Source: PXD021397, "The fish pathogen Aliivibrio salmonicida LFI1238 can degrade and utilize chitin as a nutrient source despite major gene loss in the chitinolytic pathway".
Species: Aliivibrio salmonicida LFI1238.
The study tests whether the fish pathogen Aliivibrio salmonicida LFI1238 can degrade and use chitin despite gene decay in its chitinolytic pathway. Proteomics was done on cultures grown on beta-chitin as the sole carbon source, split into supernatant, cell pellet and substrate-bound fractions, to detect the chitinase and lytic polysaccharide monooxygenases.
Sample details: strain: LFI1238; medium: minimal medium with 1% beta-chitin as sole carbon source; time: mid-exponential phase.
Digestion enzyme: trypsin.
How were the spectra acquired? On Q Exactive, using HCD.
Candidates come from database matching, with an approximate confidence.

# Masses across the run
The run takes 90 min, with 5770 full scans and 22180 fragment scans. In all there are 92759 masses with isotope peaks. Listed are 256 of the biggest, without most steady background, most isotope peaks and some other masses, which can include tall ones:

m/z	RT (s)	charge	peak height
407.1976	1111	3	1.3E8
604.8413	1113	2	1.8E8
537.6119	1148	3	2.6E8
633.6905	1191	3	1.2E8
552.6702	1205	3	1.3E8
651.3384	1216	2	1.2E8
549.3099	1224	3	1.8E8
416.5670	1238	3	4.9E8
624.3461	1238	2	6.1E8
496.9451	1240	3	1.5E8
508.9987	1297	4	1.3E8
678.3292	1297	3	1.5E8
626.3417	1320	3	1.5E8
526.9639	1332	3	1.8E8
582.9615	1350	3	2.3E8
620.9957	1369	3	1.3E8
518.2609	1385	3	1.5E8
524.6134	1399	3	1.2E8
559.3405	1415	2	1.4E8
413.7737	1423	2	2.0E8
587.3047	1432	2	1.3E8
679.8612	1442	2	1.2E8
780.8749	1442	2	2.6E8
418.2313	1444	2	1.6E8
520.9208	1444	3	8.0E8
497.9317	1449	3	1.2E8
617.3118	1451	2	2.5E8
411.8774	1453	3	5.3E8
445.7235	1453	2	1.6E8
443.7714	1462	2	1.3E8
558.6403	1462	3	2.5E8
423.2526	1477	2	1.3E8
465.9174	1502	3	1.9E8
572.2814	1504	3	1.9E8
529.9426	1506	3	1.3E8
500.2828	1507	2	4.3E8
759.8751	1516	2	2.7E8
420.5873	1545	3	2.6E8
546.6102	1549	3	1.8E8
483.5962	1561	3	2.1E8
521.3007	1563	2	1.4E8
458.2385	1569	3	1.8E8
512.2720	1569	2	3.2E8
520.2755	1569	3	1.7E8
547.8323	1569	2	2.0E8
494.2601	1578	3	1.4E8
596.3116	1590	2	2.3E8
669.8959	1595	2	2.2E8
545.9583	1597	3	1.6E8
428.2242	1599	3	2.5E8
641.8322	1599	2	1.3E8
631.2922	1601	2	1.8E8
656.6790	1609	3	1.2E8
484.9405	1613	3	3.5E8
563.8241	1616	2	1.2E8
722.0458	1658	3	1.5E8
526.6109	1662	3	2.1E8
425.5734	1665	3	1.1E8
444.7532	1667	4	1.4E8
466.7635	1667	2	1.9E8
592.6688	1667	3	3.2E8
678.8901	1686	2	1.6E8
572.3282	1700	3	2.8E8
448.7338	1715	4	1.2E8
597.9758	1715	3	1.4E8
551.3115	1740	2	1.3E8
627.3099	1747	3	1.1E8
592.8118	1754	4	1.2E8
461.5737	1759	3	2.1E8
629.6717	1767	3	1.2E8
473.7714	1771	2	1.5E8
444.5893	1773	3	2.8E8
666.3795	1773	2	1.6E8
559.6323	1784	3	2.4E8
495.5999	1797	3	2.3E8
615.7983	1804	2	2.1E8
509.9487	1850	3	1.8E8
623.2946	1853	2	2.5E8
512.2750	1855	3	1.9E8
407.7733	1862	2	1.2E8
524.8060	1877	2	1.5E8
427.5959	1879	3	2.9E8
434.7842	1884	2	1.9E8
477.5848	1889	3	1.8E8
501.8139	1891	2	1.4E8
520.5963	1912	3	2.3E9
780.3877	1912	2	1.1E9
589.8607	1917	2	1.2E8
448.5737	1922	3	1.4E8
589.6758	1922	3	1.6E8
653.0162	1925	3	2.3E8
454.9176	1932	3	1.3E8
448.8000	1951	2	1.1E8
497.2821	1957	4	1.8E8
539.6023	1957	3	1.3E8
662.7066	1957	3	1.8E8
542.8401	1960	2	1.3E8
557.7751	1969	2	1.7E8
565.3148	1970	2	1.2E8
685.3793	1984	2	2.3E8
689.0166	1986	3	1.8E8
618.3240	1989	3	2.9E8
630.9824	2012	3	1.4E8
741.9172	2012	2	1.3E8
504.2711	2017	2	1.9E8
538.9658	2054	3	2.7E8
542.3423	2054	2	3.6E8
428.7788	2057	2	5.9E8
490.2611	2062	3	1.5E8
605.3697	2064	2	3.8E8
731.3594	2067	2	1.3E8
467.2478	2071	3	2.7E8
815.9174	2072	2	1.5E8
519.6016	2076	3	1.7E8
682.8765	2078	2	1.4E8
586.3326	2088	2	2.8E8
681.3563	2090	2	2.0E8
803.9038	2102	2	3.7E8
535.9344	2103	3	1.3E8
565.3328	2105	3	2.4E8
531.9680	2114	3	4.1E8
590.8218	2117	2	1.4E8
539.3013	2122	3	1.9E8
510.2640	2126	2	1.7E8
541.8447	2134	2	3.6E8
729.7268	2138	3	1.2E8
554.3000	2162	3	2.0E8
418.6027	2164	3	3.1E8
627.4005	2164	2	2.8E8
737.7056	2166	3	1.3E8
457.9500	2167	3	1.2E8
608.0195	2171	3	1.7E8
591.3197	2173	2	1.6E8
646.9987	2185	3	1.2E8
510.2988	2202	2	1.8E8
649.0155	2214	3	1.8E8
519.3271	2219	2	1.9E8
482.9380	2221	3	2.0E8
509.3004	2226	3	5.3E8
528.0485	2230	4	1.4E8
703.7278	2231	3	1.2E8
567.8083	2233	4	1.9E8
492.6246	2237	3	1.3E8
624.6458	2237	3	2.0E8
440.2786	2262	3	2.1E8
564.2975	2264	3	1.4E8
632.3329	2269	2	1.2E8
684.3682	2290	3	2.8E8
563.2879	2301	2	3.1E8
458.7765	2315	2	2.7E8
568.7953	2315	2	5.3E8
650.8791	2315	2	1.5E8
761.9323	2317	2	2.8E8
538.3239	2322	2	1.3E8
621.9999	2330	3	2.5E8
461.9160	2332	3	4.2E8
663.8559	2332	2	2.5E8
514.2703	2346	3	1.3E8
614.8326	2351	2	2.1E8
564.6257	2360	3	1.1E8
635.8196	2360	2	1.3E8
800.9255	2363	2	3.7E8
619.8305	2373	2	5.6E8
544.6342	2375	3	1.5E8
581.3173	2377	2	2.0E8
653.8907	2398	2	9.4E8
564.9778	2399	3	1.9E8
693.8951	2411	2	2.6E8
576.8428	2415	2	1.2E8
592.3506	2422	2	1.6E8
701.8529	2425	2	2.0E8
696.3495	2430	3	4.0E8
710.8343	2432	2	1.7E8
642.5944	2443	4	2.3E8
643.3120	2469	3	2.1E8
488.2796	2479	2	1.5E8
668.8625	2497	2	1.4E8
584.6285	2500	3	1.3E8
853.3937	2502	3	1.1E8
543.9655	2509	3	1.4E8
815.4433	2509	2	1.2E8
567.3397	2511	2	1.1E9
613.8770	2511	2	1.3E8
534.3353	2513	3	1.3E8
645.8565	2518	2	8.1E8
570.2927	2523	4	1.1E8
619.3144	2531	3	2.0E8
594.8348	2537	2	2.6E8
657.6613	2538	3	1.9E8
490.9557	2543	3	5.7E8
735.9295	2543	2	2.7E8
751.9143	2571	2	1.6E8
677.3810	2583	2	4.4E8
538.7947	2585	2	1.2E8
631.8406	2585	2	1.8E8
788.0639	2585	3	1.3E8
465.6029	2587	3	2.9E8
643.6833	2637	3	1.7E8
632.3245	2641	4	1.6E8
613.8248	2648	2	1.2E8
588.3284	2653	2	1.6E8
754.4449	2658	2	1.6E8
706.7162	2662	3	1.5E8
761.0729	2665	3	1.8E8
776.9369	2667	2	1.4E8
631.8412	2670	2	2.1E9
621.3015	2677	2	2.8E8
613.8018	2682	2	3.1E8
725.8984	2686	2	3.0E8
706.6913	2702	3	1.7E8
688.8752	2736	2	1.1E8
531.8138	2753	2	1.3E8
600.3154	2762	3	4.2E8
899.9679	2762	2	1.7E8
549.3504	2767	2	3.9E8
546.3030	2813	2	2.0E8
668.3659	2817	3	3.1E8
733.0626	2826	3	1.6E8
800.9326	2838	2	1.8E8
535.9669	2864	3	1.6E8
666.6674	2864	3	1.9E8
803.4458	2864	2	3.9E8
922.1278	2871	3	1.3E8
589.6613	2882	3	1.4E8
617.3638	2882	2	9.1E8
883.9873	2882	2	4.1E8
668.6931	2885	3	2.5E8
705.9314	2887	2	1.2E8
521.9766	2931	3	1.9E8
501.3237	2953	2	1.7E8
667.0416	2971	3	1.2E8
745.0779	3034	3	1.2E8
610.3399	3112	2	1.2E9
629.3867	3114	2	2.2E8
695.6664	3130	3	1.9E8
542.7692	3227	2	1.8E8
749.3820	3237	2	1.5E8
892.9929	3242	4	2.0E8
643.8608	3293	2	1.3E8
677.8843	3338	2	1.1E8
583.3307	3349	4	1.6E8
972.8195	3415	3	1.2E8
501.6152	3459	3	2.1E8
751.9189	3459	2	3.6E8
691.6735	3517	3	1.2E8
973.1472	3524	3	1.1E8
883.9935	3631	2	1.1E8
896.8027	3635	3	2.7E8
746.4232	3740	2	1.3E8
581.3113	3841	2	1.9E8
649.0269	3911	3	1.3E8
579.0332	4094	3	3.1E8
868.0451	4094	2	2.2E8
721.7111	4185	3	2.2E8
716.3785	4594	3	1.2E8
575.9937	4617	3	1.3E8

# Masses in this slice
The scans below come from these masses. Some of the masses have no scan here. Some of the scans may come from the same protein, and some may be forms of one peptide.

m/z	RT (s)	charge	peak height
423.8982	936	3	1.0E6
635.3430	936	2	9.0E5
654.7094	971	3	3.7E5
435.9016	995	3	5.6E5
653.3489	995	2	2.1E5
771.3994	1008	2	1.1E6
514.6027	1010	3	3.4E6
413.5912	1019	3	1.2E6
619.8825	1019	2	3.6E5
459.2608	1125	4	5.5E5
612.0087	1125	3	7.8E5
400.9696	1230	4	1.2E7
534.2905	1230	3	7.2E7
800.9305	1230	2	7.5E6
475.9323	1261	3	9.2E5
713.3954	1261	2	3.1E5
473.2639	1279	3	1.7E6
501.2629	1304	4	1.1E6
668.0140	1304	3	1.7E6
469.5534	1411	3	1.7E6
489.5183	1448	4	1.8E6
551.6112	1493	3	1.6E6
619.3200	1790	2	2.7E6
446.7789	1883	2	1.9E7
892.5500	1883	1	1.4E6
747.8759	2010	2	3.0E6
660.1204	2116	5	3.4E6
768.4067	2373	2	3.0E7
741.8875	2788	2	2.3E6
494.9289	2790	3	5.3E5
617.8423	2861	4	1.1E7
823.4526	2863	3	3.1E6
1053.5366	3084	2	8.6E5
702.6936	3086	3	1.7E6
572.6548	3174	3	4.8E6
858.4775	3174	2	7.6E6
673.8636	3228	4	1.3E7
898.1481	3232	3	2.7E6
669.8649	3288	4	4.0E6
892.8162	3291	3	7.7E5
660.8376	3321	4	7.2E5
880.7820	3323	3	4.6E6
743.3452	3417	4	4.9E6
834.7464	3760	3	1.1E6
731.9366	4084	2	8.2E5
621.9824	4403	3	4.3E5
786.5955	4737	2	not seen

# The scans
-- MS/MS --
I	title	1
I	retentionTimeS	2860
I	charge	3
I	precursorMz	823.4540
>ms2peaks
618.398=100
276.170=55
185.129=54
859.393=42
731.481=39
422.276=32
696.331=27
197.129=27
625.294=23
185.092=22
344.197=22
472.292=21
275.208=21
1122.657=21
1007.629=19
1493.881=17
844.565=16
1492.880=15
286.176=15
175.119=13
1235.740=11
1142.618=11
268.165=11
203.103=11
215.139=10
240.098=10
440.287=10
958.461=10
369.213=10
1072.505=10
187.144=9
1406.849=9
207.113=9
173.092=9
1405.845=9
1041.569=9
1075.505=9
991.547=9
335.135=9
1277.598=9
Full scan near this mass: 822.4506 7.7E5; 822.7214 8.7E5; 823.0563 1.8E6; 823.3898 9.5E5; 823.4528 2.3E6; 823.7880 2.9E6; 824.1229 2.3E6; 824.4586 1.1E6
Fragment assignments:
ion	m/z
int AT	173.092
int TT-H2O	185.092
b2	185.129
int PV	197.129
int TT	203.103
b3-H2O	268.165
y2	275.208
int FK	276.170
b3	286.176
int PVF	344.197
b4-H2O	369.213
y3	422.276
int PVFK	472.292
y5	618.398
y6	731.481
y7	844.565
b9-H2O	958.461
y8	1007.629
y18²⁺	1041.569
y9	1122.657
y20²⁺	1142.618
y10	1235.740
y12	1405.845
y12 isotope	1406.849
y13	1492.880
y13 isotope	1493.881
Match: LATTTSTYHSGLLDYILPVFKK (confidence 99%)
Protein: Extracellular tungstate binding protein (tupA, B6EKR3)
Likely co-fragmented peptide: GVNGYVGIEQETFNVYAGYETR [z=3] - y1 175.119, y5 625.294, y6 696.331, y7 859.393, y9 1072.505

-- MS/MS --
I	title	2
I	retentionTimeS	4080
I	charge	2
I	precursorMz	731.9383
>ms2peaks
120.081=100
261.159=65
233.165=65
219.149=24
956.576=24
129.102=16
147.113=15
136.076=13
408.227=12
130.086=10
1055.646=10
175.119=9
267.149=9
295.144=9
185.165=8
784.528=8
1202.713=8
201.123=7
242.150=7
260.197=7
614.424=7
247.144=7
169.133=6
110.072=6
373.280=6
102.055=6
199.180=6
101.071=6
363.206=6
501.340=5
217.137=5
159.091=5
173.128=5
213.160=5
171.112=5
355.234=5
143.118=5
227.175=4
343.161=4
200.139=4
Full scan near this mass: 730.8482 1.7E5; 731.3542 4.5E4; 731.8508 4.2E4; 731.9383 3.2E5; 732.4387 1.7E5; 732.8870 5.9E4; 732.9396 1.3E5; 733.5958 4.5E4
Fragment assignments:
ion	m/z
imm(Q)	101.071
imm(F)	120.081
y1-H2O	129.102
y1-NH3	130.086
int GI-CO	143.118
y1	147.113
int GI	171.112
int IL-CO	199.180
int FV-CO	219.149
int IL	227.175
a2	233.165
int LQ	242.150
int FV	247.144
y2	260.197
b2	261.159
int FF-CO	267.149
int FF	295.144
int GDGI	343.161
int ILQ	355.234
y3	373.280
b3	408.227
y4	501.340
y5	614.424
y7	784.528
y9	956.576
y10	1055.646
y11	1202.713
Match: IFFVGDGILQLLK (confidence 99%)
Protein: Protein TusC homolog (dsrF, B6EPR3)

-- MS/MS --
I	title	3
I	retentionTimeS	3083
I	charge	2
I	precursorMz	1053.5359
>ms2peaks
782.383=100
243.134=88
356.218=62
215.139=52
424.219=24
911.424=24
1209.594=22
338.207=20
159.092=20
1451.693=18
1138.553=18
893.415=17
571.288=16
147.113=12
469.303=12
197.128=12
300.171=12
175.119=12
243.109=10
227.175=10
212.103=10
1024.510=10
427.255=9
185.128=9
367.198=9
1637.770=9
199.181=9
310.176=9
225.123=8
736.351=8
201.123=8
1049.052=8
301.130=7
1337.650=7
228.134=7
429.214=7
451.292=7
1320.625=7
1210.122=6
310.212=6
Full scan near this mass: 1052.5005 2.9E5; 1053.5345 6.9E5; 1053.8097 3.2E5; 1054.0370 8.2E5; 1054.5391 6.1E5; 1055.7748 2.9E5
Fragment assignments:
ion	m/z
y1	147.113
imm(W)	159.092
int II-CO	199.181
int PN	212.103
a2	215.139
b2-H2O	225.123
int II	227.175
int NI	228.134
int NQ	243.109
b2	243.134
int LW	300.171
int WN	301.130
y2	310.176
b3-H2O	338.207
b3	356.218
y3	367.198
y4	424.219
b4-H2O	451.292
b4	469.303
y5	571.288
y7	782.383
y8-H2O	893.415
y8	911.424
y9	1024.510
y10	1138.553
y11	1209.594
y12-NH3	1320.625
y12	1337.650
y13	1451.693
y14	1637.770
Match: EIILWNQANIEPNFGGYK (confidence 99%)
Protein: Extracellular tungstate binding protein (tupA, B6EKR3)

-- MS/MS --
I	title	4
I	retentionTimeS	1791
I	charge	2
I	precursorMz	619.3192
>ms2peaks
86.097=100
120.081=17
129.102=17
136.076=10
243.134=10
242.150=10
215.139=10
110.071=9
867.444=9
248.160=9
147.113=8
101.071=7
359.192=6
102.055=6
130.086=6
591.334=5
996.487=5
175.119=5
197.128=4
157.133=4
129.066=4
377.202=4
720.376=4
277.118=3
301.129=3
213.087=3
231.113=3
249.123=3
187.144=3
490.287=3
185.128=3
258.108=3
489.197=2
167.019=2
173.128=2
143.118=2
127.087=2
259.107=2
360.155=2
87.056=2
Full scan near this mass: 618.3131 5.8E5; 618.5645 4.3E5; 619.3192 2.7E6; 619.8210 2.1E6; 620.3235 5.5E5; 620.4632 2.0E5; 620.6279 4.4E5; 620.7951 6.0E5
Fragment assignments:
ion	m/z
imm(L/I)	86.097
a2	101.071
imm(E)	102.055
imm(F)	120.081
b2	129.066
y1-H2O	129.102
y1-NH3	130.086
y1	147.113
int AI-CO	157.133
int AI	185.128
int TI-CO	187.144
int TI-H2O	197.128
int TI	215.139
b3	242.150
int IE	243.134
y2	248.160
int EF-CO	249.123
int EF-H2O	259.107
int EF	277.118
y3-H2O	359.192
y3	377.202
y4	490.287
y5	591.334
y6	720.376
y7	867.444
y8	996.487
Match: GAIEFETIETK (confidence 99%)
Protein: Ribonuclease R (rnr, B6EMP8)

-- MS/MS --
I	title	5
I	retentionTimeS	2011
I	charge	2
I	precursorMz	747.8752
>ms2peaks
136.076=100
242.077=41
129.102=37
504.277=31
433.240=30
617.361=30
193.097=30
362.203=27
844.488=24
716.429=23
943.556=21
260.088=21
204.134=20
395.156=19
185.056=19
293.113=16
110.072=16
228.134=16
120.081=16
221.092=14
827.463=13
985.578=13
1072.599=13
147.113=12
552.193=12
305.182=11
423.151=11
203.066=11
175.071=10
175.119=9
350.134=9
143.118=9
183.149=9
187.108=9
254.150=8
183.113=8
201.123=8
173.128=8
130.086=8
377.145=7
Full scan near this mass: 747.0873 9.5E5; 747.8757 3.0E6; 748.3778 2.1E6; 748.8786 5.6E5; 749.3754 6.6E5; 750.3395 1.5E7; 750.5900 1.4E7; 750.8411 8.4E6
Fragment assignments:
ion	m/z
y1-H2O	129.102
y1-NH3	130.086
imm(Y)	136.076
y1	147.113
a2	175.071
b2-H2O	185.056
y2-NH3	187.108
int GY-CO	193.097
b2	203.066
y2	204.134
int GY	221.092
int VQ	228.134
b3-H2O	242.077
b3	260.088
int YE	293.113
y3	305.182
int GYE	350.134
y4	362.203
a4	395.156
b4	423.151
y5	433.240
y6	504.277
b5	552.193
y7	617.361
y8	716.429
y9-NH3	827.463
y9	844.488
y10	943.556
y11	1072.599
Match: DSGYEVQVLAAGTGK (confidence 99%)
Protein: Extracellular tungstate binding protein (tupA, B6EKR3)

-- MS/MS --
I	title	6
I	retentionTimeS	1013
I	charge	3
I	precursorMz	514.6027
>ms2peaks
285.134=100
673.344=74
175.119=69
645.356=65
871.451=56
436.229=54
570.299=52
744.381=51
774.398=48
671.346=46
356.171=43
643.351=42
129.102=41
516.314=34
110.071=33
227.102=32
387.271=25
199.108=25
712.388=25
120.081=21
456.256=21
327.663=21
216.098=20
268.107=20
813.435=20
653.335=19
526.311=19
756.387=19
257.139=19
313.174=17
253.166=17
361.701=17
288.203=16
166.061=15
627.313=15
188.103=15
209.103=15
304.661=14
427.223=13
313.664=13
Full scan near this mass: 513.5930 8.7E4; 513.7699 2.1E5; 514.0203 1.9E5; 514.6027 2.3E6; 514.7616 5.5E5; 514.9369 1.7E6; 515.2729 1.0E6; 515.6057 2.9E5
Fragment assignments:
ion	m/z
y1	175.119
int NT-CO	188.103
int TP	199.108
int NT	216.098
int PE	227.102
b2-NH3	253.166
y2	288.203
b6-NH3²⁺	327.663
y3	387.271
y7-H2O²⁺	427.223
y7²⁺	436.229
b4	456.256
y4	516.314
b5	570.299
a6	643.351
y5	645.356
b6-H2O	653.335
b6	671.346
y6-H2O	756.387
y6	774.398
y7	871.451
Match: IRGENTPEEEVIR (confidence 99%)
Protein: 6-phosphogluconolactonase (pgl, B6ERV6)

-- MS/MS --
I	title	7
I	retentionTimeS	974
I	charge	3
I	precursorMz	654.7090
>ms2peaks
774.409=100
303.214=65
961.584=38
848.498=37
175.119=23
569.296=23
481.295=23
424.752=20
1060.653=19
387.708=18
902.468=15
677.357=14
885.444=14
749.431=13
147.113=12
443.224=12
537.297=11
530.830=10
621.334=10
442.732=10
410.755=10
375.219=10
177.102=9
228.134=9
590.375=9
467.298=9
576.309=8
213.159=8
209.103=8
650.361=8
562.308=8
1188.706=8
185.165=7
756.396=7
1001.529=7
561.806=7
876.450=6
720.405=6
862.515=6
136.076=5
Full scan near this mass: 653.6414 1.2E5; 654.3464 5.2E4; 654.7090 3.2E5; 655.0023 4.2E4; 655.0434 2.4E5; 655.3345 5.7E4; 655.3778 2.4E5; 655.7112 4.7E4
Fragment assignments:
ion	m/z
y1	175.119
int VI-CO	185.165
int VI	213.159
int VQ	228.134
y2	303.214
b7²⁺	375.219
y7²⁺	387.708
b8²⁺	424.752
y8-H2O²⁺	442.732
y8-NH3²⁺	443.224
b9²⁺	481.295
b10²⁺	530.830
y5	576.309
b6	650.361
y6	677.357
b7	749.431
y7-H2O	756.396
y7	774.409
b8	848.498
y8-NH3	885.444
y8	902.468
b9	961.584
y9	1001.529
b10	1060.653
b11	1188.706
Match: KVIHGDVVLVQPTGTDKR (confidence 99%)
Protein: Ribonuclease R (rnr, B6EMP8)

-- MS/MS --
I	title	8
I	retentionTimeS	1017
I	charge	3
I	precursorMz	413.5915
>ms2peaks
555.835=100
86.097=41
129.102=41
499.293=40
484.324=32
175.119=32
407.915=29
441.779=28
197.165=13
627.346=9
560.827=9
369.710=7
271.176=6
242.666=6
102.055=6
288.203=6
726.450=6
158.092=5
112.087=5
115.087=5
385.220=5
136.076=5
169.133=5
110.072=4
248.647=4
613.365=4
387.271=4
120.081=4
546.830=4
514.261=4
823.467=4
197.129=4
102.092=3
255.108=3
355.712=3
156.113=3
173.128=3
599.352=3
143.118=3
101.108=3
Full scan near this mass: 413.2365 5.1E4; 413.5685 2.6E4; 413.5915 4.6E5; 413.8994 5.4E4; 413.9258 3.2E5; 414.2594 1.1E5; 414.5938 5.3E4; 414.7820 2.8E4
Fragment assignments:
ion	m/z
imm(L/I)	86.097
a1	101.108
imm(E)	102.055
imm(R-NH3)	112.087
y1-NH3	158.092
int PV-CO	169.133
y1	175.119
int PV	197.129
y4²⁺	242.666
b4-NH3²⁺	248.647
y2-NH3	271.176
y2	288.203
b6-NH3²⁺	369.710
int IDR	385.220
y3	387.271
precursor-NH3³⁺	407.915
y7²⁺	441.779
y4	484.324
y8²⁺	499.293
int DRIE	514.261
y9-H2O²⁺	546.830
y9²⁺	555.835
y5	613.365
y6	726.450
Match: KIDRIEPVIR (confidence 99%)
Protein: Ribonuclease R (rnr, B6EMP8)

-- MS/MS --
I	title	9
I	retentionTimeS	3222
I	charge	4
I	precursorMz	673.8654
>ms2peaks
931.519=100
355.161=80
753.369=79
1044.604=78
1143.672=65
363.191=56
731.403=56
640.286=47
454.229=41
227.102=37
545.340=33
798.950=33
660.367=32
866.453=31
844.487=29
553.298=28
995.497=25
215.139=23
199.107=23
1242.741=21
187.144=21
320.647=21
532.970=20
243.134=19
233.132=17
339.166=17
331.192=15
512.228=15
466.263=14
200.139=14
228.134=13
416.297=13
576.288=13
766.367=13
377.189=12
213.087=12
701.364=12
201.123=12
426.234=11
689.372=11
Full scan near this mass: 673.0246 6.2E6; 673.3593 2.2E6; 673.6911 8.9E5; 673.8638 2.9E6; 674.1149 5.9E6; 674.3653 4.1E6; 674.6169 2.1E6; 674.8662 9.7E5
Fragment assignments:
ion	m/z
int TP	199.107
y3-NH3²⁺	200.139
int IS	201.123
int LE-CO	215.139
int PE	227.102
int IN	228.134
a2	233.132
int LE	243.134
b5²⁺	320.647
int PEQ	355.161
b6²⁺	377.189
y3	416.297
int PEQV	454.229
y8²⁺	466.263
b4	512.228
y14³⁺	532.970
y4	545.340
int PEQVV	553.298
b5-CH4SO	576.288
b5	640.286
y5	660.367
b6-CH4SO	689.372
y6	731.403
b6	753.369
y14²⁺	798.950
y7	844.487
b7	866.453
y8	931.519
b8	995.497
y9	1044.604
y10	1143.672
y11	1242.741
Match: M(+15.99)INHQILETPEQVVISLADELKR (confidence 99%)
Protein: 6-phosphogluconolactonase (pgl, B6ERV6)

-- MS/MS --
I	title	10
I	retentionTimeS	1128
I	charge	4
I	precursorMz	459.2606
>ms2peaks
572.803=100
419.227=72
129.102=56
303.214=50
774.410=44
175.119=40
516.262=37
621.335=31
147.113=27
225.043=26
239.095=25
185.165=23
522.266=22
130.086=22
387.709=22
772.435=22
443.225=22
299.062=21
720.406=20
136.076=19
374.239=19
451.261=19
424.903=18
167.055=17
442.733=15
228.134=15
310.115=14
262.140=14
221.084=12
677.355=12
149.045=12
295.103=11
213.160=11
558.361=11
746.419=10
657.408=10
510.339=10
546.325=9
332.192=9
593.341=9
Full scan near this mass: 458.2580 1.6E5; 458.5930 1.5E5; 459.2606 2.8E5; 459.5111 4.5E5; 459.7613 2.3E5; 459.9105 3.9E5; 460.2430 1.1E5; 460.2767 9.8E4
Relative to scan 7, this peptide measures about 128.09 Da lighter. The peaks in common include scan 7's y1, y2, y6, y7 and y7²⁺. Shifted by that mass: scan 7's b6 to 522.266 (b5 here), b7 to 621.335 (b6 here), b8 to 720.406 (b7 here).
Fragment assignments:
ion	m/z
y1	175.119
a2	185.165
b2	213.160
y2	303.214
int HGD	310.115
y7²⁺	387.709
y8-H2O²⁺	442.733
y8-NH3²⁺	443.225
b5	522.266
a6	593.341
b6	621.335
y6	677.355
b7	720.406
y7	774.410
Match: VIHGDVVLVQPTGTDKR (confidence 99%)
Protein: Ribonuclease R (rnr, B6EMP8)

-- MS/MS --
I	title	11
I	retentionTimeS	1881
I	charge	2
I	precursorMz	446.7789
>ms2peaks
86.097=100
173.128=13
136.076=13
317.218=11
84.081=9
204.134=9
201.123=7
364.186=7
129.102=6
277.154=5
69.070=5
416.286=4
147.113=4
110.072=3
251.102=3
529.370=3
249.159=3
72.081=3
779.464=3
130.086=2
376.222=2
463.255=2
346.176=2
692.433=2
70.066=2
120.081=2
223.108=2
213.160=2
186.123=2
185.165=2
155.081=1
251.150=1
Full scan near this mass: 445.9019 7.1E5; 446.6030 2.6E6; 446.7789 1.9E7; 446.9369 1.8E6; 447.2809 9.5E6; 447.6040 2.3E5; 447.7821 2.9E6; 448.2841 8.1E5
Fragment assignments:
ion	m/z
imm(V)	72.081
imm(K-NH3)	84.081
imm(L/I)	86.097
y1-H2O	129.102
y1-NH3	130.086
imm(Y)	136.076
y1	147.113
a2	173.128
int LV-CO	185.165
y2-H2O	186.123
b2	201.123
y2	204.134
int LV	213.160
int SY-CO	223.108
int YL-CO	249.159
int SY	251.102
int YL	277.154
y3	317.218
b3-H2O	346.176
b3	364.186
int YLV	376.222
y4	416.286
int SYLV	463.255
y5	529.370
y6	692.433
y7	779.464
Match: ISYLVLGK (confidence 99%)
Protein: 6-phosphogluconolactonase (pgl, B6ERV6)

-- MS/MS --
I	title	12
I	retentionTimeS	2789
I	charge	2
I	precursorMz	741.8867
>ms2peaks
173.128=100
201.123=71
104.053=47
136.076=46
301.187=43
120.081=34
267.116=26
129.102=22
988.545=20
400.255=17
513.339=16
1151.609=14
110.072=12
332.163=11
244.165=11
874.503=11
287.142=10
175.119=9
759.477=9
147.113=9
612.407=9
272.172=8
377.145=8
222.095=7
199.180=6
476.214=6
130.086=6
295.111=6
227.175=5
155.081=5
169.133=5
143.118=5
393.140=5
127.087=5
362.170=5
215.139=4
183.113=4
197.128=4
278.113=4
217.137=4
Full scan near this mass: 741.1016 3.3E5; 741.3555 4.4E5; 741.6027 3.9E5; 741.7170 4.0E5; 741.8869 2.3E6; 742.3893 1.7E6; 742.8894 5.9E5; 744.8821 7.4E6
Fragment assignments:
ion	m/z
imm(M)	104.053
imm(F)	120.081
int GP-CO	127.087
y1-H2O	129.102
y1-NH3	130.086
imm(Y)	136.076
y1	147.113
int GP	155.081
a2	173.128
b2-H2O	183.113
b2	201.123
y2	244.165
int MY-CO	267.116
int YN	278.113
int MY	295.111
y3	301.187
b3	332.163
int DFV	362.170
int NDF	377.145
int YND	393.140
y4	400.255
int NDFV	476.214
y5	513.339
y6	612.407
y7	759.477
y8	874.503
y9	988.545
y10	1151.609
Match: SLMYNDFVLVGPK (confidence 99%)
Protein: Extracellular tungstate binding protein (tupA, B6EKR3)

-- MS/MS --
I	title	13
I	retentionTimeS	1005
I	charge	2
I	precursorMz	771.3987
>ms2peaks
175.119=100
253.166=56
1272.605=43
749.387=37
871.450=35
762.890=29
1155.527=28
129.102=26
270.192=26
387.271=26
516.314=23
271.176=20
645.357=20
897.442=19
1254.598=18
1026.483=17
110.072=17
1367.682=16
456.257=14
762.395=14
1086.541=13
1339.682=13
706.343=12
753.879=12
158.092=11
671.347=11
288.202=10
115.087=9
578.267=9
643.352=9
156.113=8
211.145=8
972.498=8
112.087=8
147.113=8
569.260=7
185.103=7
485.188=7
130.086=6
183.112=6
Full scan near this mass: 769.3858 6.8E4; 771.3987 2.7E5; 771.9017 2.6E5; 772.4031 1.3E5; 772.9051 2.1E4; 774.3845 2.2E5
Same neutral mass as scan 6, at another charge and at about the same time. Shared peaks include that scan's b4, b6, y1, y2, y3, y4, y5 and y7.
Fragment assignments:
ion	m/z
imm(R-NH3)	112.087
y1-NH3	158.092
y1	175.119
b2-NH3	253.166
b2	270.192
y2-NH3	271.176
y2	288.202
y3	387.271
b4	456.257
int PEEE	485.188
y4	516.314
b10-H2O²⁺	569.260
b10²⁺	578.267
a6	643.352
y5	645.357
b6	671.347
y12-NH3²⁺	706.343
precursor-H2O²⁺	762.395
precursor-NH3²⁺	762.890
y7	871.450
b8	897.442
y8	972.498
b9	1026.483
y9	1086.541
b10	1155.527
b11	1254.598
y11	1272.605
a12	1339.682
b12	1367.682
Match: IRGENTPEEEVIR (confidence 99%)
Protein: 6-phosphogluconolactonase (pgl, B6ERV6)

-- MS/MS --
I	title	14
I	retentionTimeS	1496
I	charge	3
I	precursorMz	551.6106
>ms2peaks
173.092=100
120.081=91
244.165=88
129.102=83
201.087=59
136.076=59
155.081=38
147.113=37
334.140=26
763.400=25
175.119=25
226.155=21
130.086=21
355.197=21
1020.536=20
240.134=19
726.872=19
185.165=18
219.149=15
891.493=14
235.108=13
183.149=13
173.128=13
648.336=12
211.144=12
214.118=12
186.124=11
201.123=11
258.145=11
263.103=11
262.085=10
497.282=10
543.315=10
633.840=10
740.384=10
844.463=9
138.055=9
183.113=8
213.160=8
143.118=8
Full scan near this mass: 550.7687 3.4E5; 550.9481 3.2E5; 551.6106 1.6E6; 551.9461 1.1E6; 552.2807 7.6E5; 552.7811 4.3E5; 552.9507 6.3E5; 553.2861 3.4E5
Fragment assignments:
ion	m/z
imm(F)	120.081
y1-H2O	129.102
y1-NH3	130.086
imm(Y)	136.076
y1	147.113
a2	173.092
int KG	186.124
b2	201.087
y2-H2O	226.155
int DF-CO	235.108
int EK-H2O	240.134
y2	244.165
int EK	258.145
int DF	263.103
int ADF	334.140
y3-H2O	355.197
y5	543.315
y11²⁺	633.840
y13²⁺	726.872
y7	763.400
y8	891.493
y9	1020.536
Match: AEADFVEKGYGIEPK (confidence 99%)
Protein: Extracellular tungstate binding protein (tupA, B6EKR3)

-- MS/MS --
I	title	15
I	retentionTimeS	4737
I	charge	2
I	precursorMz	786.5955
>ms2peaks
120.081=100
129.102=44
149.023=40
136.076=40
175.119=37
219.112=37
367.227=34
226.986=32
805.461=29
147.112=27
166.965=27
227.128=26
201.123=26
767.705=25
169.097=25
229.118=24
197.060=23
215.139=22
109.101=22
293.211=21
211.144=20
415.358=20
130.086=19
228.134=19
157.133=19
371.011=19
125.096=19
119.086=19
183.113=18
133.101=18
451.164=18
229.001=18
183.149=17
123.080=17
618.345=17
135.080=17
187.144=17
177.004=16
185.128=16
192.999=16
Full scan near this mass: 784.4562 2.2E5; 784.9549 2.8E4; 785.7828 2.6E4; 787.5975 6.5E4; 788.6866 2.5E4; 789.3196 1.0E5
Fragment assignments: none
Match: no peptide assigned

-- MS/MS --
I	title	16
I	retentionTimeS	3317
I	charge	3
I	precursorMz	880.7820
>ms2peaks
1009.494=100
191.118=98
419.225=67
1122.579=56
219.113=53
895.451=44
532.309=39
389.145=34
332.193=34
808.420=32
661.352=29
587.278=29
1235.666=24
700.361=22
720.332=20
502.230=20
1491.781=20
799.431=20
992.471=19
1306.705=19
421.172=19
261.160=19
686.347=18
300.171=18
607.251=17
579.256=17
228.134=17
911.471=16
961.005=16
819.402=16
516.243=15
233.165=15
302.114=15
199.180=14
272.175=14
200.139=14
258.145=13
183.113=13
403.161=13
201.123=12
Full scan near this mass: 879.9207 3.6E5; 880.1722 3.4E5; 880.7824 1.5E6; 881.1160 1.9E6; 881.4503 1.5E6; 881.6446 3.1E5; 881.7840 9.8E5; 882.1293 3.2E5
Fragment assignments:
ion	m/z
int LS-H2O	183.113
a2	191.118
int IN-CO	200.139
int LS	201.123
b2	219.113
int IN	228.134
y2-NH3	258.145
int WL-CO	272.175
int WL	300.171
int DW	302.114
y3	332.193
int SDW	389.145
b4-H2O	403.161
y4	419.225
b4	421.172
int SDWL	502.230
y5	532.309
a5	579.256
b5	607.251
y6	661.352
b6	720.332
y7	808.420
b7	819.402
y8	895.451
y17²⁺	911.471
y18²⁺	961.005
y9-NH3	992.471
y9	1009.494
y10	1122.579
y11	1235.666
y12	1306.705
y14	1491.781
Match: AFSDWLVSDKGQALINSFELSGQK (confidence 99%)
Protein: Extracellular tungstate binding protein (tupA, B6EKR3)

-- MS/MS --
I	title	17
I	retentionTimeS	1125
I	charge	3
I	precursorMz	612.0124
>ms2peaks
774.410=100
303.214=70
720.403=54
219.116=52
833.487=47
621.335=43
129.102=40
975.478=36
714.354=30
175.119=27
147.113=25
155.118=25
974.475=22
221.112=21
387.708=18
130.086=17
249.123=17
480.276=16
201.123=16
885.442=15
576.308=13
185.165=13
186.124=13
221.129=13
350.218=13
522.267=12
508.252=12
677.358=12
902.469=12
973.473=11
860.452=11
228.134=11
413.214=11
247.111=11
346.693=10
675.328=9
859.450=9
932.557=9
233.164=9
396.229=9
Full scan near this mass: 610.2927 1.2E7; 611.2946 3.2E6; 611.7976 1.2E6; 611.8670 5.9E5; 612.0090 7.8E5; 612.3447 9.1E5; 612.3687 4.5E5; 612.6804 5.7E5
Same neutral mass as scan 10, at another charge and at about the same time. The peaks in common include that scan's b5, b6, b7, y1, y2, y6, y7 and y7²⁺.
Fragment assignments:
ion	m/z
y1	175.119
a2	185.165
int VQ	228.134
y2	303.214
b3	350.218
y7²⁺	387.708
b5	522.267
y5	576.308
b6	621.335
y6	677.358
b7	720.403
y7	774.410
b8	833.487
y8-NH3	885.442
y8	902.469
b9	932.557
Match: VIHGDVVLVQPTGTDKR (confidence 99%)
Protein: Ribonuclease R (rnr, B6EMP8)

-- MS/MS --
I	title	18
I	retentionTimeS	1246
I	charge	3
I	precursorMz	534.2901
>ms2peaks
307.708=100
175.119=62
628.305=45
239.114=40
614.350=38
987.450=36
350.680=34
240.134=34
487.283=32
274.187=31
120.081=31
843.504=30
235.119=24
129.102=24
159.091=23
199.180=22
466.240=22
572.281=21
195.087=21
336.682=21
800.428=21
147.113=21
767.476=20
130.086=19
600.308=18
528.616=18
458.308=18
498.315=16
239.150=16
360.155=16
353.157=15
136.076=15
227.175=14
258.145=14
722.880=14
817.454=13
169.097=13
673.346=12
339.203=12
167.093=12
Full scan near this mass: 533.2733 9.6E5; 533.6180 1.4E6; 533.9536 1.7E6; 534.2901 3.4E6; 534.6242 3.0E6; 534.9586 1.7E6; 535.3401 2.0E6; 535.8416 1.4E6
Fragment assignments:
ion	m/z
y1-H2O	129.102
y1-NH3	130.086
y1	147.113
imm(W)	159.091
b2	239.114
int PAA	240.134
y2-H2O	258.145
int PAAV	339.203
b6²⁺	350.680
b3	353.157
b4	466.240
y6	614.350
y7	800.428
Match: THNIPHVWPAAVEK as its M+2 isotope (confidence 99%)
Protein: Ribonuclease R (rnr, B6EMP8)

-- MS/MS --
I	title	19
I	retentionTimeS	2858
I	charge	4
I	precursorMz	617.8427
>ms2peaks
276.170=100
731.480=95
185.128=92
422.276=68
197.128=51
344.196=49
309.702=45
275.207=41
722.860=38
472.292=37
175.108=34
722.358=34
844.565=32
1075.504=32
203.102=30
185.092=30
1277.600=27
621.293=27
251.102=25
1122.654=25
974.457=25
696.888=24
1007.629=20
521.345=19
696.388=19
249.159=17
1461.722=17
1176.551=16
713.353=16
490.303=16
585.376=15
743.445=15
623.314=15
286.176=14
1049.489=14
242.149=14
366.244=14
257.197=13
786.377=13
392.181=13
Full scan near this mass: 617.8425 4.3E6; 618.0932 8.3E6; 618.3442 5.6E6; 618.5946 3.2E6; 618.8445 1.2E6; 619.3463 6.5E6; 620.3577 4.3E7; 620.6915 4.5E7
The same neutral mass as scan 1, in a different charge state and at about the same time. Shared peaks include that scan's b2, b3, y2, y3, y6, y7, y8 and y9.
Fragment assignments:
ion	m/z
int TT-CO	175.108
int TT-H2O	185.092
b2	185.128
int PV	197.128
int TT	203.102
y2-H2O	257.197
y2	275.207
int FK	276.170
b3	286.176
y5²⁺	309.702
int PVF	344.196
y6²⁺	366.244
int LDY	392.181
y3	422.276
int PVFK	472.292
y4	521.345
b14-H2O²⁺	722.358
b14-H2O²⁺ isotope	722.860
y6	731.480
y7	844.565
y8	1007.629
y9	1122.654
b14	1461.722
Match: LATTTSTYHSGLLDYILPVFKK (confidence 90%)
Protein: Extracellular tungstate binding protein (tupA, B6EKR3)

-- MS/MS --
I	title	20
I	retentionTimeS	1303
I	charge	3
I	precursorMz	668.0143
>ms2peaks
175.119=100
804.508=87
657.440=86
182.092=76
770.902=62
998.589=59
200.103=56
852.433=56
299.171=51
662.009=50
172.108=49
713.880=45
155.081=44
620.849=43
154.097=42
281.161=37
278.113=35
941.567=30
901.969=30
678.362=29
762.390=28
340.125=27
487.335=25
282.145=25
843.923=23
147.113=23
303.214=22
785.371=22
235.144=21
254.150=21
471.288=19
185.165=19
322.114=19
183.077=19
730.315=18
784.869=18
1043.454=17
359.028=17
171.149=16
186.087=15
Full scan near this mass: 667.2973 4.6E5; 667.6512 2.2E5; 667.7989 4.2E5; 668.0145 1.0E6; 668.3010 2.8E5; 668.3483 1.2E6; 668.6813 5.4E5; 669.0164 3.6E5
Fragment assignments:
ion	m/z
a2	172.108
y1	175.119
b2-H2O	182.092
b2-NH3	183.077
int NA	186.087
b2	200.103
int YN	278.113
b3-H2O	281.161
b3-NH3	282.145
b3	299.171
y2	303.214
y8²⁺	471.288
y4	487.335
y11²⁺	620.849
y6	657.440
precursor-H2O³⁺	662.009
y12²⁺	678.362
y13²⁺	713.880
y14-NH3²⁺	762.390
y14²⁺	770.902
b15-H2O²⁺	784.869
b15-H2O²⁺ isotope	785.371
y7	804.508
y15-NH3²⁺	843.923
y15²⁺	852.433
y16²⁺	901.969
y8	941.567
y9	998.589
b10-H2O	1043.454
Match: QAVYNADNQGHFGLALKR (confidence 99%)
Protein: Ribonuclease R (rnr, B6EMP8)

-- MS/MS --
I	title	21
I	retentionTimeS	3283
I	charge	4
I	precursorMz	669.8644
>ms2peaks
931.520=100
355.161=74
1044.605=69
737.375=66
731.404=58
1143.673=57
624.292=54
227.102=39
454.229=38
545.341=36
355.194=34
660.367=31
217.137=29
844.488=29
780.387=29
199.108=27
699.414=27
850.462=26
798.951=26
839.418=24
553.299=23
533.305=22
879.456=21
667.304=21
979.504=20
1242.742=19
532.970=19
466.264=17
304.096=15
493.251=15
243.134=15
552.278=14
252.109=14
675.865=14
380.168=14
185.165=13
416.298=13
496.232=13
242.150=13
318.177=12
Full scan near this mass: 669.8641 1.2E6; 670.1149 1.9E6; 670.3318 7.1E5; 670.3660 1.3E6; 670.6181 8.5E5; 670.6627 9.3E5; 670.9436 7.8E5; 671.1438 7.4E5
Against scan 9, the neutral mass is about 16.00 Da lighter. Shared peaks include scan 9's y7, y8, y8²⁺, y9, y10, y11, y14²⁺ and y14³⁺. Shifted by that mass: that scan's b4 to 496.232, b5 to 624.292, b6 to 737.375, b7 to 850.462, b8 to 979.504.
Fragment assignments:
ion	m/z
int TP	199.108
a2	217.137
int PE	227.102
int QI	242.150
int LE	243.134
int NH	252.109
int PEQ	355.161
int NHQ	380.168
y3	416.298
int PEQV	454.229
y8²⁺	466.264
int INHQ	493.251
b4	496.232
y14³⁺	532.970
y14³⁺ isotope	533.305
y4	545.341
int PEQVV	553.299
b5	624.292
y5	660.367
y6	731.404
b6	737.375
y14²⁺	798.951
y7	844.488
b7	850.462
y8	931.520
b8	979.504
y9	1044.605
y10	1143.673
y11	1242.742
Match: MINHQILETPEQVVISLADELKR (confidence 99%)
Protein: 6-phosphogluconolactonase (pgl, B6ERV6)

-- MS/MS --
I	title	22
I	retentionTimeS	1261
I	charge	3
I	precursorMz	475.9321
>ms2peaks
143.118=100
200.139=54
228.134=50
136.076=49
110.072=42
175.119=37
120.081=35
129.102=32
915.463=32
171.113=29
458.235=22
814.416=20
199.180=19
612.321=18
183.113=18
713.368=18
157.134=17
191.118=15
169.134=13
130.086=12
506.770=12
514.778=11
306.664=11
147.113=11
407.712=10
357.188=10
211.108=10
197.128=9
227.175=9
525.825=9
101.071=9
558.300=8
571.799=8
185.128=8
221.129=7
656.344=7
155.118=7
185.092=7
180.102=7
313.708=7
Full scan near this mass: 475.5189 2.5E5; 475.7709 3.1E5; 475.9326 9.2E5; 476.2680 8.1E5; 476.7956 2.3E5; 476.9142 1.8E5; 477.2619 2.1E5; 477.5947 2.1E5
Fragment assignments:
ion	m/z
imm(Q)	101.071
imm(H)	110.072
a2	143.118
b2	171.113
y1	175.119
int LL-CO	199.180
int LN-CO	200.139
int LL	227.175
int LN	228.134
y5²⁺	306.664
y6²⁺	357.188
y7²⁺	407.712
y8²⁺	458.235
y9²⁺	514.778
y10²⁺	571.799
y5	612.321
y6	713.368
y7	814.416
y8	915.463
Match: GLLNITTTHTQAR (confidence 99%)
Protein: HTH-type transcriptional regulator CysB (cysB, B6EMI8)

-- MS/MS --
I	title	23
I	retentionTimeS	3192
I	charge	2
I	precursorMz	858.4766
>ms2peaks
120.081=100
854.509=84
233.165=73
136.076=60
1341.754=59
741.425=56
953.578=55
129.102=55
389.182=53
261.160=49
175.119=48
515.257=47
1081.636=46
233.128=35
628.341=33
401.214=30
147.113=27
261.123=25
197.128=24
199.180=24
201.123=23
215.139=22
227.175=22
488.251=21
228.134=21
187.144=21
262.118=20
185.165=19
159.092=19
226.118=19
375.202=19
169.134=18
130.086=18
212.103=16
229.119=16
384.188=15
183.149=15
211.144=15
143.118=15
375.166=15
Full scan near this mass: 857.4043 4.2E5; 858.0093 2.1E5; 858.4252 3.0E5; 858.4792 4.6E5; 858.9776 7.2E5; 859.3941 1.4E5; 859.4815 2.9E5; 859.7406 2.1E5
Fragment assignments:
ion	m/z
imm(F)	120.081
imm(Y)	136.076
y1	175.119
int IL-CO	199.180
int NP	212.103
int IL	227.175
int QV	228.134
int PY-CO	233.128
a2	233.165
int PY	261.123
b2	261.160
int FN	262.118
int NPY	375.166
b3	375.202
y3-NH3	384.188
int PYQ	389.182
y3	401.214
int PYQV	488.251
y4	515.257
y5	628.341
y6	741.425
y7	854.509
y8	953.578
y9	1081.636
y11	1341.754
Match: LFNPYQVILINPER (confidence 99%)
Protein: Extracellular tungstate binding protein (tupA, B6EKR3)

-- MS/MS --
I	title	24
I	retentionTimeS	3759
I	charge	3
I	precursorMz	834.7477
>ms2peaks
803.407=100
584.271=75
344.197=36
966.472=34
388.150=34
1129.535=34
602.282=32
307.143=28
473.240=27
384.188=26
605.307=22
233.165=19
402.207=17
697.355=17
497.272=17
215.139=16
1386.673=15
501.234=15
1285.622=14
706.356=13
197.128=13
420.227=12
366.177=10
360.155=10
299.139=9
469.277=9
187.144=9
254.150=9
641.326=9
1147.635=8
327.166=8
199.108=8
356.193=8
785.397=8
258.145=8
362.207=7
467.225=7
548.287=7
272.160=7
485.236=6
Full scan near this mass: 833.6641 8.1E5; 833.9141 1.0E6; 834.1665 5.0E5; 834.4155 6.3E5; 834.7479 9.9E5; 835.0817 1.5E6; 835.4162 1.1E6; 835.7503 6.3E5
Fragment assignments: none
Match: no peptide assigned

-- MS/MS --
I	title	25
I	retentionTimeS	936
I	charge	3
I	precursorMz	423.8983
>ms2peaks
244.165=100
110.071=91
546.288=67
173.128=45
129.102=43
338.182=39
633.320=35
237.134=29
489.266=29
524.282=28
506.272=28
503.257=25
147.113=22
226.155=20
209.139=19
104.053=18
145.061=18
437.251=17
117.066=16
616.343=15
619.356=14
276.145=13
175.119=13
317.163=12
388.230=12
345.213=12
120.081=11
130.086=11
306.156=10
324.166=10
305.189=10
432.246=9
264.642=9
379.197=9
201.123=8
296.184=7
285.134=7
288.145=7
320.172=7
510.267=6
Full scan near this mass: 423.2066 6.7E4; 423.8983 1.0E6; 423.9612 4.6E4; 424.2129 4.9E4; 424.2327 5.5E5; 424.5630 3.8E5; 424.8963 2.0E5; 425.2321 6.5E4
Fragment assignments:
ion	m/z
imm(H)	110.071
int SG-CO	117.066
y1-H2O	129.102
y1-NH3	130.086
int SG	145.061
y1	147.113
a2	173.128
b2	201.123
int VH-CO	209.139
y2-H2O	226.155
int VH	237.134
y2	244.165
y6-H2O²⁺	264.642
int HVS-H2O	306.156
y7²⁺	317.163
b3-H2O	320.172
int HVS	324.166
b3	338.182
y3	345.213
y4	432.246
b4	437.251
y5	489.266
b5-H2O	506.272
b5	524.282
y6	546.288
b6-H2O	619.356
y7	633.320
Match: TVHVSLSGGSTPK (confidence 99%)
Protein: 6-phosphogluconolactonase (pgl, B6ERV6)

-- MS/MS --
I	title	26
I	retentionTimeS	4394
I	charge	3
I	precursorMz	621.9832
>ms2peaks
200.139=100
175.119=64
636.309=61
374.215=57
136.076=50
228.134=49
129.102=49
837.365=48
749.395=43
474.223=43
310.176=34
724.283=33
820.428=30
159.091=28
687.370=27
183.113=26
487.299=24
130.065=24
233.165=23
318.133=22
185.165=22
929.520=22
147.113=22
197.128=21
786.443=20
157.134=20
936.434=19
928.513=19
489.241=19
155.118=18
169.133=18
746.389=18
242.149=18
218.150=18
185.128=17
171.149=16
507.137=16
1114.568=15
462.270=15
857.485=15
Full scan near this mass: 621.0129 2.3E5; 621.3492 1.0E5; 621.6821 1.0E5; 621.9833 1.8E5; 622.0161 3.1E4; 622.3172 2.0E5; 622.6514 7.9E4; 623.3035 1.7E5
Fragment assignments: none
Match: no confident match
Seems to contain ions of: FPLSELLQIAIFDAQR [z=3] - y1 175.119, y3 374.215, y4 489.241, y5 636.309, b6 687.370, y6 749.395, y7 820.428, b8 928.513

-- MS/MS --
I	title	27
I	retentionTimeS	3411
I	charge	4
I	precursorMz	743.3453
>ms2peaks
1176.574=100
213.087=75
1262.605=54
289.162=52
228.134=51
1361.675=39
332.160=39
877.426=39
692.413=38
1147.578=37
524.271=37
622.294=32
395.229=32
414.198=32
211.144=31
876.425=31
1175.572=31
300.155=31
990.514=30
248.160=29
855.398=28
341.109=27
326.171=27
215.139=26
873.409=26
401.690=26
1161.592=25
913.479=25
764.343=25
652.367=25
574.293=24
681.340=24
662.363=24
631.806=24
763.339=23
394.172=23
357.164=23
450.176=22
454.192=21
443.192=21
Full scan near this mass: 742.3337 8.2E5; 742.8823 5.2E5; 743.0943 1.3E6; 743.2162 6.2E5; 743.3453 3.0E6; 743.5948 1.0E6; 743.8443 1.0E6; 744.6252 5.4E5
Fragment assignments: none
Match: unidentified

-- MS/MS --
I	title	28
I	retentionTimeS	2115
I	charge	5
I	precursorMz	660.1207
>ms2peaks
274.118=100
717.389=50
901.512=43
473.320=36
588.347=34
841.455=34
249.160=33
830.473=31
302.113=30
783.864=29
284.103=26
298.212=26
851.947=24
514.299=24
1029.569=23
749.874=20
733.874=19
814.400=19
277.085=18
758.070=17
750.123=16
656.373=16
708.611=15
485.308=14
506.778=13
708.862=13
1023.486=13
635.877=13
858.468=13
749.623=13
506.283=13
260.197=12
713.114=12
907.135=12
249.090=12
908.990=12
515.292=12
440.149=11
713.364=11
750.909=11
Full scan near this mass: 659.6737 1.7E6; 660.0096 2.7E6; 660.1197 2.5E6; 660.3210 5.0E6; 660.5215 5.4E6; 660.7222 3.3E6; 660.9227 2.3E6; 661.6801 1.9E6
Fragment assignments:
ion	m/z
y4	473.320
y5	588.347
Match: QDNGSFELTIAIADPTAYITPDDEMDKVAR (confidence 55%)
Protein: Exoribonuclease 2 (rnb, B6ER62), if the peptide is right

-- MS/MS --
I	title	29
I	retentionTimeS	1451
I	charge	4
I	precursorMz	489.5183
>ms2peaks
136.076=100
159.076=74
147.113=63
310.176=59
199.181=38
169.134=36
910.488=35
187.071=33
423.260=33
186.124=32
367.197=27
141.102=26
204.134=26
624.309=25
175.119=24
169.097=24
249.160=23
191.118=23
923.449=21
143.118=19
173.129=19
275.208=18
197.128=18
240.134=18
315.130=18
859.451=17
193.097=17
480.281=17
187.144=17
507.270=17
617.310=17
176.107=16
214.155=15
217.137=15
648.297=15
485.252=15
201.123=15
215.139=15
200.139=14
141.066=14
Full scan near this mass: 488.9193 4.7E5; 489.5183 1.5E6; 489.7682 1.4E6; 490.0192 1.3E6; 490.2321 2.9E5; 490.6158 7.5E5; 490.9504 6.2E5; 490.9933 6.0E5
Fragment assignments: none
Match: unassigned

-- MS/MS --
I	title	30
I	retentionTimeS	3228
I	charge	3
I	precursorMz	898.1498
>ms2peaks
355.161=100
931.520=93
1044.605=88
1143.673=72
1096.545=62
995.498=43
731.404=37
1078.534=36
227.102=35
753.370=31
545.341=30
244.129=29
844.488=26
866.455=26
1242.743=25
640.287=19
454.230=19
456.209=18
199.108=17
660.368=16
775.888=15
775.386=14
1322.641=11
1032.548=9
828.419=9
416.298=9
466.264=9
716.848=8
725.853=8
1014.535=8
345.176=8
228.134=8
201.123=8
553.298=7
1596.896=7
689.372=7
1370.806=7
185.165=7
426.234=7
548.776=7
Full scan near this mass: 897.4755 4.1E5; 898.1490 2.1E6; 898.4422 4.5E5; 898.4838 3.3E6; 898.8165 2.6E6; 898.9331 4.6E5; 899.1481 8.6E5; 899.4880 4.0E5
The same neutral mass as scan 9, at another charge and at about the same time. Shared peaks include that scan's y5, y6, y7, y8, y8²⁺, y9, y10 and y11.
Fragment assignments:
ion	m/z
int TP	199.108
int IS	201.123
int PE	227.102
int IN	228.134
int PEQ	355.161
y3	416.298
int PEQV	454.230
int TPEQ	456.209
y8²⁺	466.264
y4	545.341
b9²⁺	548.776
int PEQVV	553.298
b5	640.287
y5	660.368
b6-CH4SO	689.372
b12-H2O²⁺	716.848
b12²⁺	725.853
y6	731.404
b6	753.370
b13²⁺	775.386
b13²⁺ isotope	775.888
y7	844.488
b7	866.455
y8	931.520
b8	995.498
b9-CH4SO	1032.548
y9	1044.605
b9-H2O	1078.534
b9	1096.545
y10	1143.673
y11	1242.743
b11	1322.641
y12	1370.806
y14	1596.896
Match: M(+15.99)INHQILETPEQVVISLADELKR (confidence 99%)
Protein: 6-phosphogluconolactonase (pgl, B6ERV6)

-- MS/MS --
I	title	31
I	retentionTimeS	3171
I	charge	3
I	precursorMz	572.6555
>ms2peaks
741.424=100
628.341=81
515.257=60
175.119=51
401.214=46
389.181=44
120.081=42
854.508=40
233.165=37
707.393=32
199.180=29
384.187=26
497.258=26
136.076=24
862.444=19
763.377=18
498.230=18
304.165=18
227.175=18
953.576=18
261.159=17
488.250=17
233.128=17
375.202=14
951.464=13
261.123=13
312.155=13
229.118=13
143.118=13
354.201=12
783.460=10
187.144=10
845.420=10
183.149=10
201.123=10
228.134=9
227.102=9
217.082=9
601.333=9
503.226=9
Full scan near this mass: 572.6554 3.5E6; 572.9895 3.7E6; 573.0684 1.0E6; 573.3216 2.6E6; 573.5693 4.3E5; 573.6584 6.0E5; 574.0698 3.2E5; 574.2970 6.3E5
Same neutral mass as scan 23, at another charge and at about the same time. The peaks in common include scan 23's b3, y1, y3, y4, y5, y6, y7 and y8.
Fragment assignments:
ion	m/z
imm(F)	120.081
imm(Y)	136.076
y1	175.119
int IL-CO	199.180
int PE	227.102
int IL	227.175
int QV	228.134
int PY-CO	233.128
a2	233.165
int PY	261.123
b2	261.159
y2	304.165
b3	375.202
y3-NH3	384.187
int PYQ	389.181
y3	401.214
int PYQV	488.250
y4-NH3	498.230
int NPYQ	503.226
y4	515.257
int PYQVI	601.333
y5	628.341
y6	741.424
b6	763.377
b7-NH3	845.420
y7	854.508
b7	862.444
y8	953.576
Match: LFNPYQVILINPER (confidence 99%)
Protein: Extracellular tungstate binding protein (tupA, B6EKR3)

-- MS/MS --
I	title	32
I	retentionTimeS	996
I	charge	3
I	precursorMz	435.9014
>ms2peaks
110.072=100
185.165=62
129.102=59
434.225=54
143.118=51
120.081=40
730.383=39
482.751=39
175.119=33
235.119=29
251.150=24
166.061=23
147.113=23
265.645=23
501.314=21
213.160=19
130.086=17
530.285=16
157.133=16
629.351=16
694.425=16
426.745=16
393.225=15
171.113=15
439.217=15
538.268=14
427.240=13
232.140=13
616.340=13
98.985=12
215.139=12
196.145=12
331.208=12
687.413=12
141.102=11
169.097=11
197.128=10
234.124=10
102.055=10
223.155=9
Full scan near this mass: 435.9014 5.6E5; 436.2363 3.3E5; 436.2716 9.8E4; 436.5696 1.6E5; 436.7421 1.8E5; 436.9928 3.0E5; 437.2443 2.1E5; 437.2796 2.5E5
Fragment assignments:
ion	m/z
imm(E)	102.055
imm(H)	110.072
int GI-CO	143.118
int GI	171.113
y1	175.119
a2	185.165
b2	213.160
y2	232.140
int PH	235.119
y3	331.208
y8²⁺	434.225
y9²⁺	482.751
y5	501.314
y10-H2O²⁺	538.268
y6	616.340
y7	730.383
Match: VLEPHNDGIVGR (confidence 99%)
Protein: Ribonuclease R (rnr, B6EMP8)

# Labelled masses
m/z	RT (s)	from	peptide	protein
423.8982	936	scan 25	TVHVSLSGGSTPK	pgl
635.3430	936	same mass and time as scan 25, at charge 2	TVHVSLSGGSTPK	pgl
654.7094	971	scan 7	KVIHGDVVLVQPTGTDKR	rnr
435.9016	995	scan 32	VLEPHNDGIVGR	rnr
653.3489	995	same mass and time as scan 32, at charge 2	VLEPHNDGIVGR	rnr
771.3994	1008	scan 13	IRGENTPEEEVIR	pgl
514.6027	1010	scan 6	IRGENTPEEEVIR	pgl
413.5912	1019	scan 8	KIDRIEPVIR	rnr
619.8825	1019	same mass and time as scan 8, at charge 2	KIDRIEPVIR	rnr
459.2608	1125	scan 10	VIHGDVVLVQPTGTDKR	rnr
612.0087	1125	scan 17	VIHGDVVLVQPTGTDKR	rnr
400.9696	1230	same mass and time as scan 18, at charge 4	THNIPHVWPAAVEK as its M+2 isotope	rnr
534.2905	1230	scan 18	THNIPHVWPAAVEK as its M+2 isotope	rnr
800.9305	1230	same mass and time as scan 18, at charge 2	THNIPHVWPAAVEK as its M+2 isotope	rnr
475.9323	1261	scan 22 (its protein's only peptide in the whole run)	GLLNITTTHTQAR	cysB (rests on one peptide)
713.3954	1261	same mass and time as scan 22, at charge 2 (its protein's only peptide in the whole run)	GLLNITTTHTQAR	cysB (rests on one peptide)
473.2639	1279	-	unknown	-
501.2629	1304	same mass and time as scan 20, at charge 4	QAVYNADNQGHFGLALKR	rnr
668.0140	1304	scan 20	QAVYNADNQGHFGLALKR	rnr
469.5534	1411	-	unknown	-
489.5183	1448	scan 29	unknown	-
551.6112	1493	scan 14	AEADFVEKGYGIEPK	tupA
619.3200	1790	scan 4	GAIEFETIETK	rnr
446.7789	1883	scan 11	ISYLVLGK	pgl
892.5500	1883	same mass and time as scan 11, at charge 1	ISYLVLGK	pgl
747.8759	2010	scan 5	DSGYEVQVLAAGTGK	tupA
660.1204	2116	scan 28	QDNGSFELTIAIADPTAYITPDDEMDKVAR (uncertain)	rnb, if the peptide is right
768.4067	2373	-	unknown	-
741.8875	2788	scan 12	SLMYNDFVLVGPK	tupA
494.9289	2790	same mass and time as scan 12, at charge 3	SLMYNDFVLVGPK	tupA
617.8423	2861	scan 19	LATTTSTYHSGLLDYILPVFKK	tupA
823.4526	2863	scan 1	LATTTSTYHSGLLDYILPVFKK	tupA
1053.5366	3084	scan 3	EIILWNQANIEPNFGGYK	tupA
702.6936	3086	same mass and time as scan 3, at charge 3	EIILWNQANIEPNFGGYK	tupA
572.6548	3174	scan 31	LFNPYQVILINPER	tupA
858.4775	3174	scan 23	LFNPYQVILINPER	tupA
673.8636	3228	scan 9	M(+15.99)INHQILETPEQVVISLADELKR	pgl
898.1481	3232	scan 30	M(+15.99)INHQILETPEQVVISLADELKR	pgl
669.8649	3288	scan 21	MINHQILETPEQVVISLADELKR	pgl
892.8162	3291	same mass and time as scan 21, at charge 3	MINHQILETPEQVVISLADELKR	pgl
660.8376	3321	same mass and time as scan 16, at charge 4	AFSDWLVSDKGQALINSFELSGQK	tupA
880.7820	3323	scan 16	AFSDWLVSDKGQALINSFELSGQK	tupA
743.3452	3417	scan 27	unknown	-
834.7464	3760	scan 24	unknown	-
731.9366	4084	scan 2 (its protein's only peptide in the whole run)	IFFVGDGILQLLK	dsrF (rests on one peptide)
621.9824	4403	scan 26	unknown	-
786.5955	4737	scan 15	unknown	-

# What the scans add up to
- Scans 1, 3, 5, 12, 14, 16, 19, 23 and 31: 7 peptides of Extracellular tungstate binding protein (tupA, B6EKR3). These scans cover residues 34-70, 90-117, 156-173, 219-232 and 243-266 of its 273 residues.
- Scans 4, 7, 8, 10, 17, 18, 20 and 32: 7 peptides of Ribonuclease R (rnr, B6EMP8). These scans cover residues 124-141, 151-162, 237-250, 432-442, 450-459 and 552-569 of its 833 residues.
- Scans 6, 9, 11, 13, 21, 25 and 30: 4 peptides of 6-phosphogluconolactonase (pgl, B6ERV6). These scans cover residues 1-23, 30-42, 102-114 and 187-194 of its 240 residues.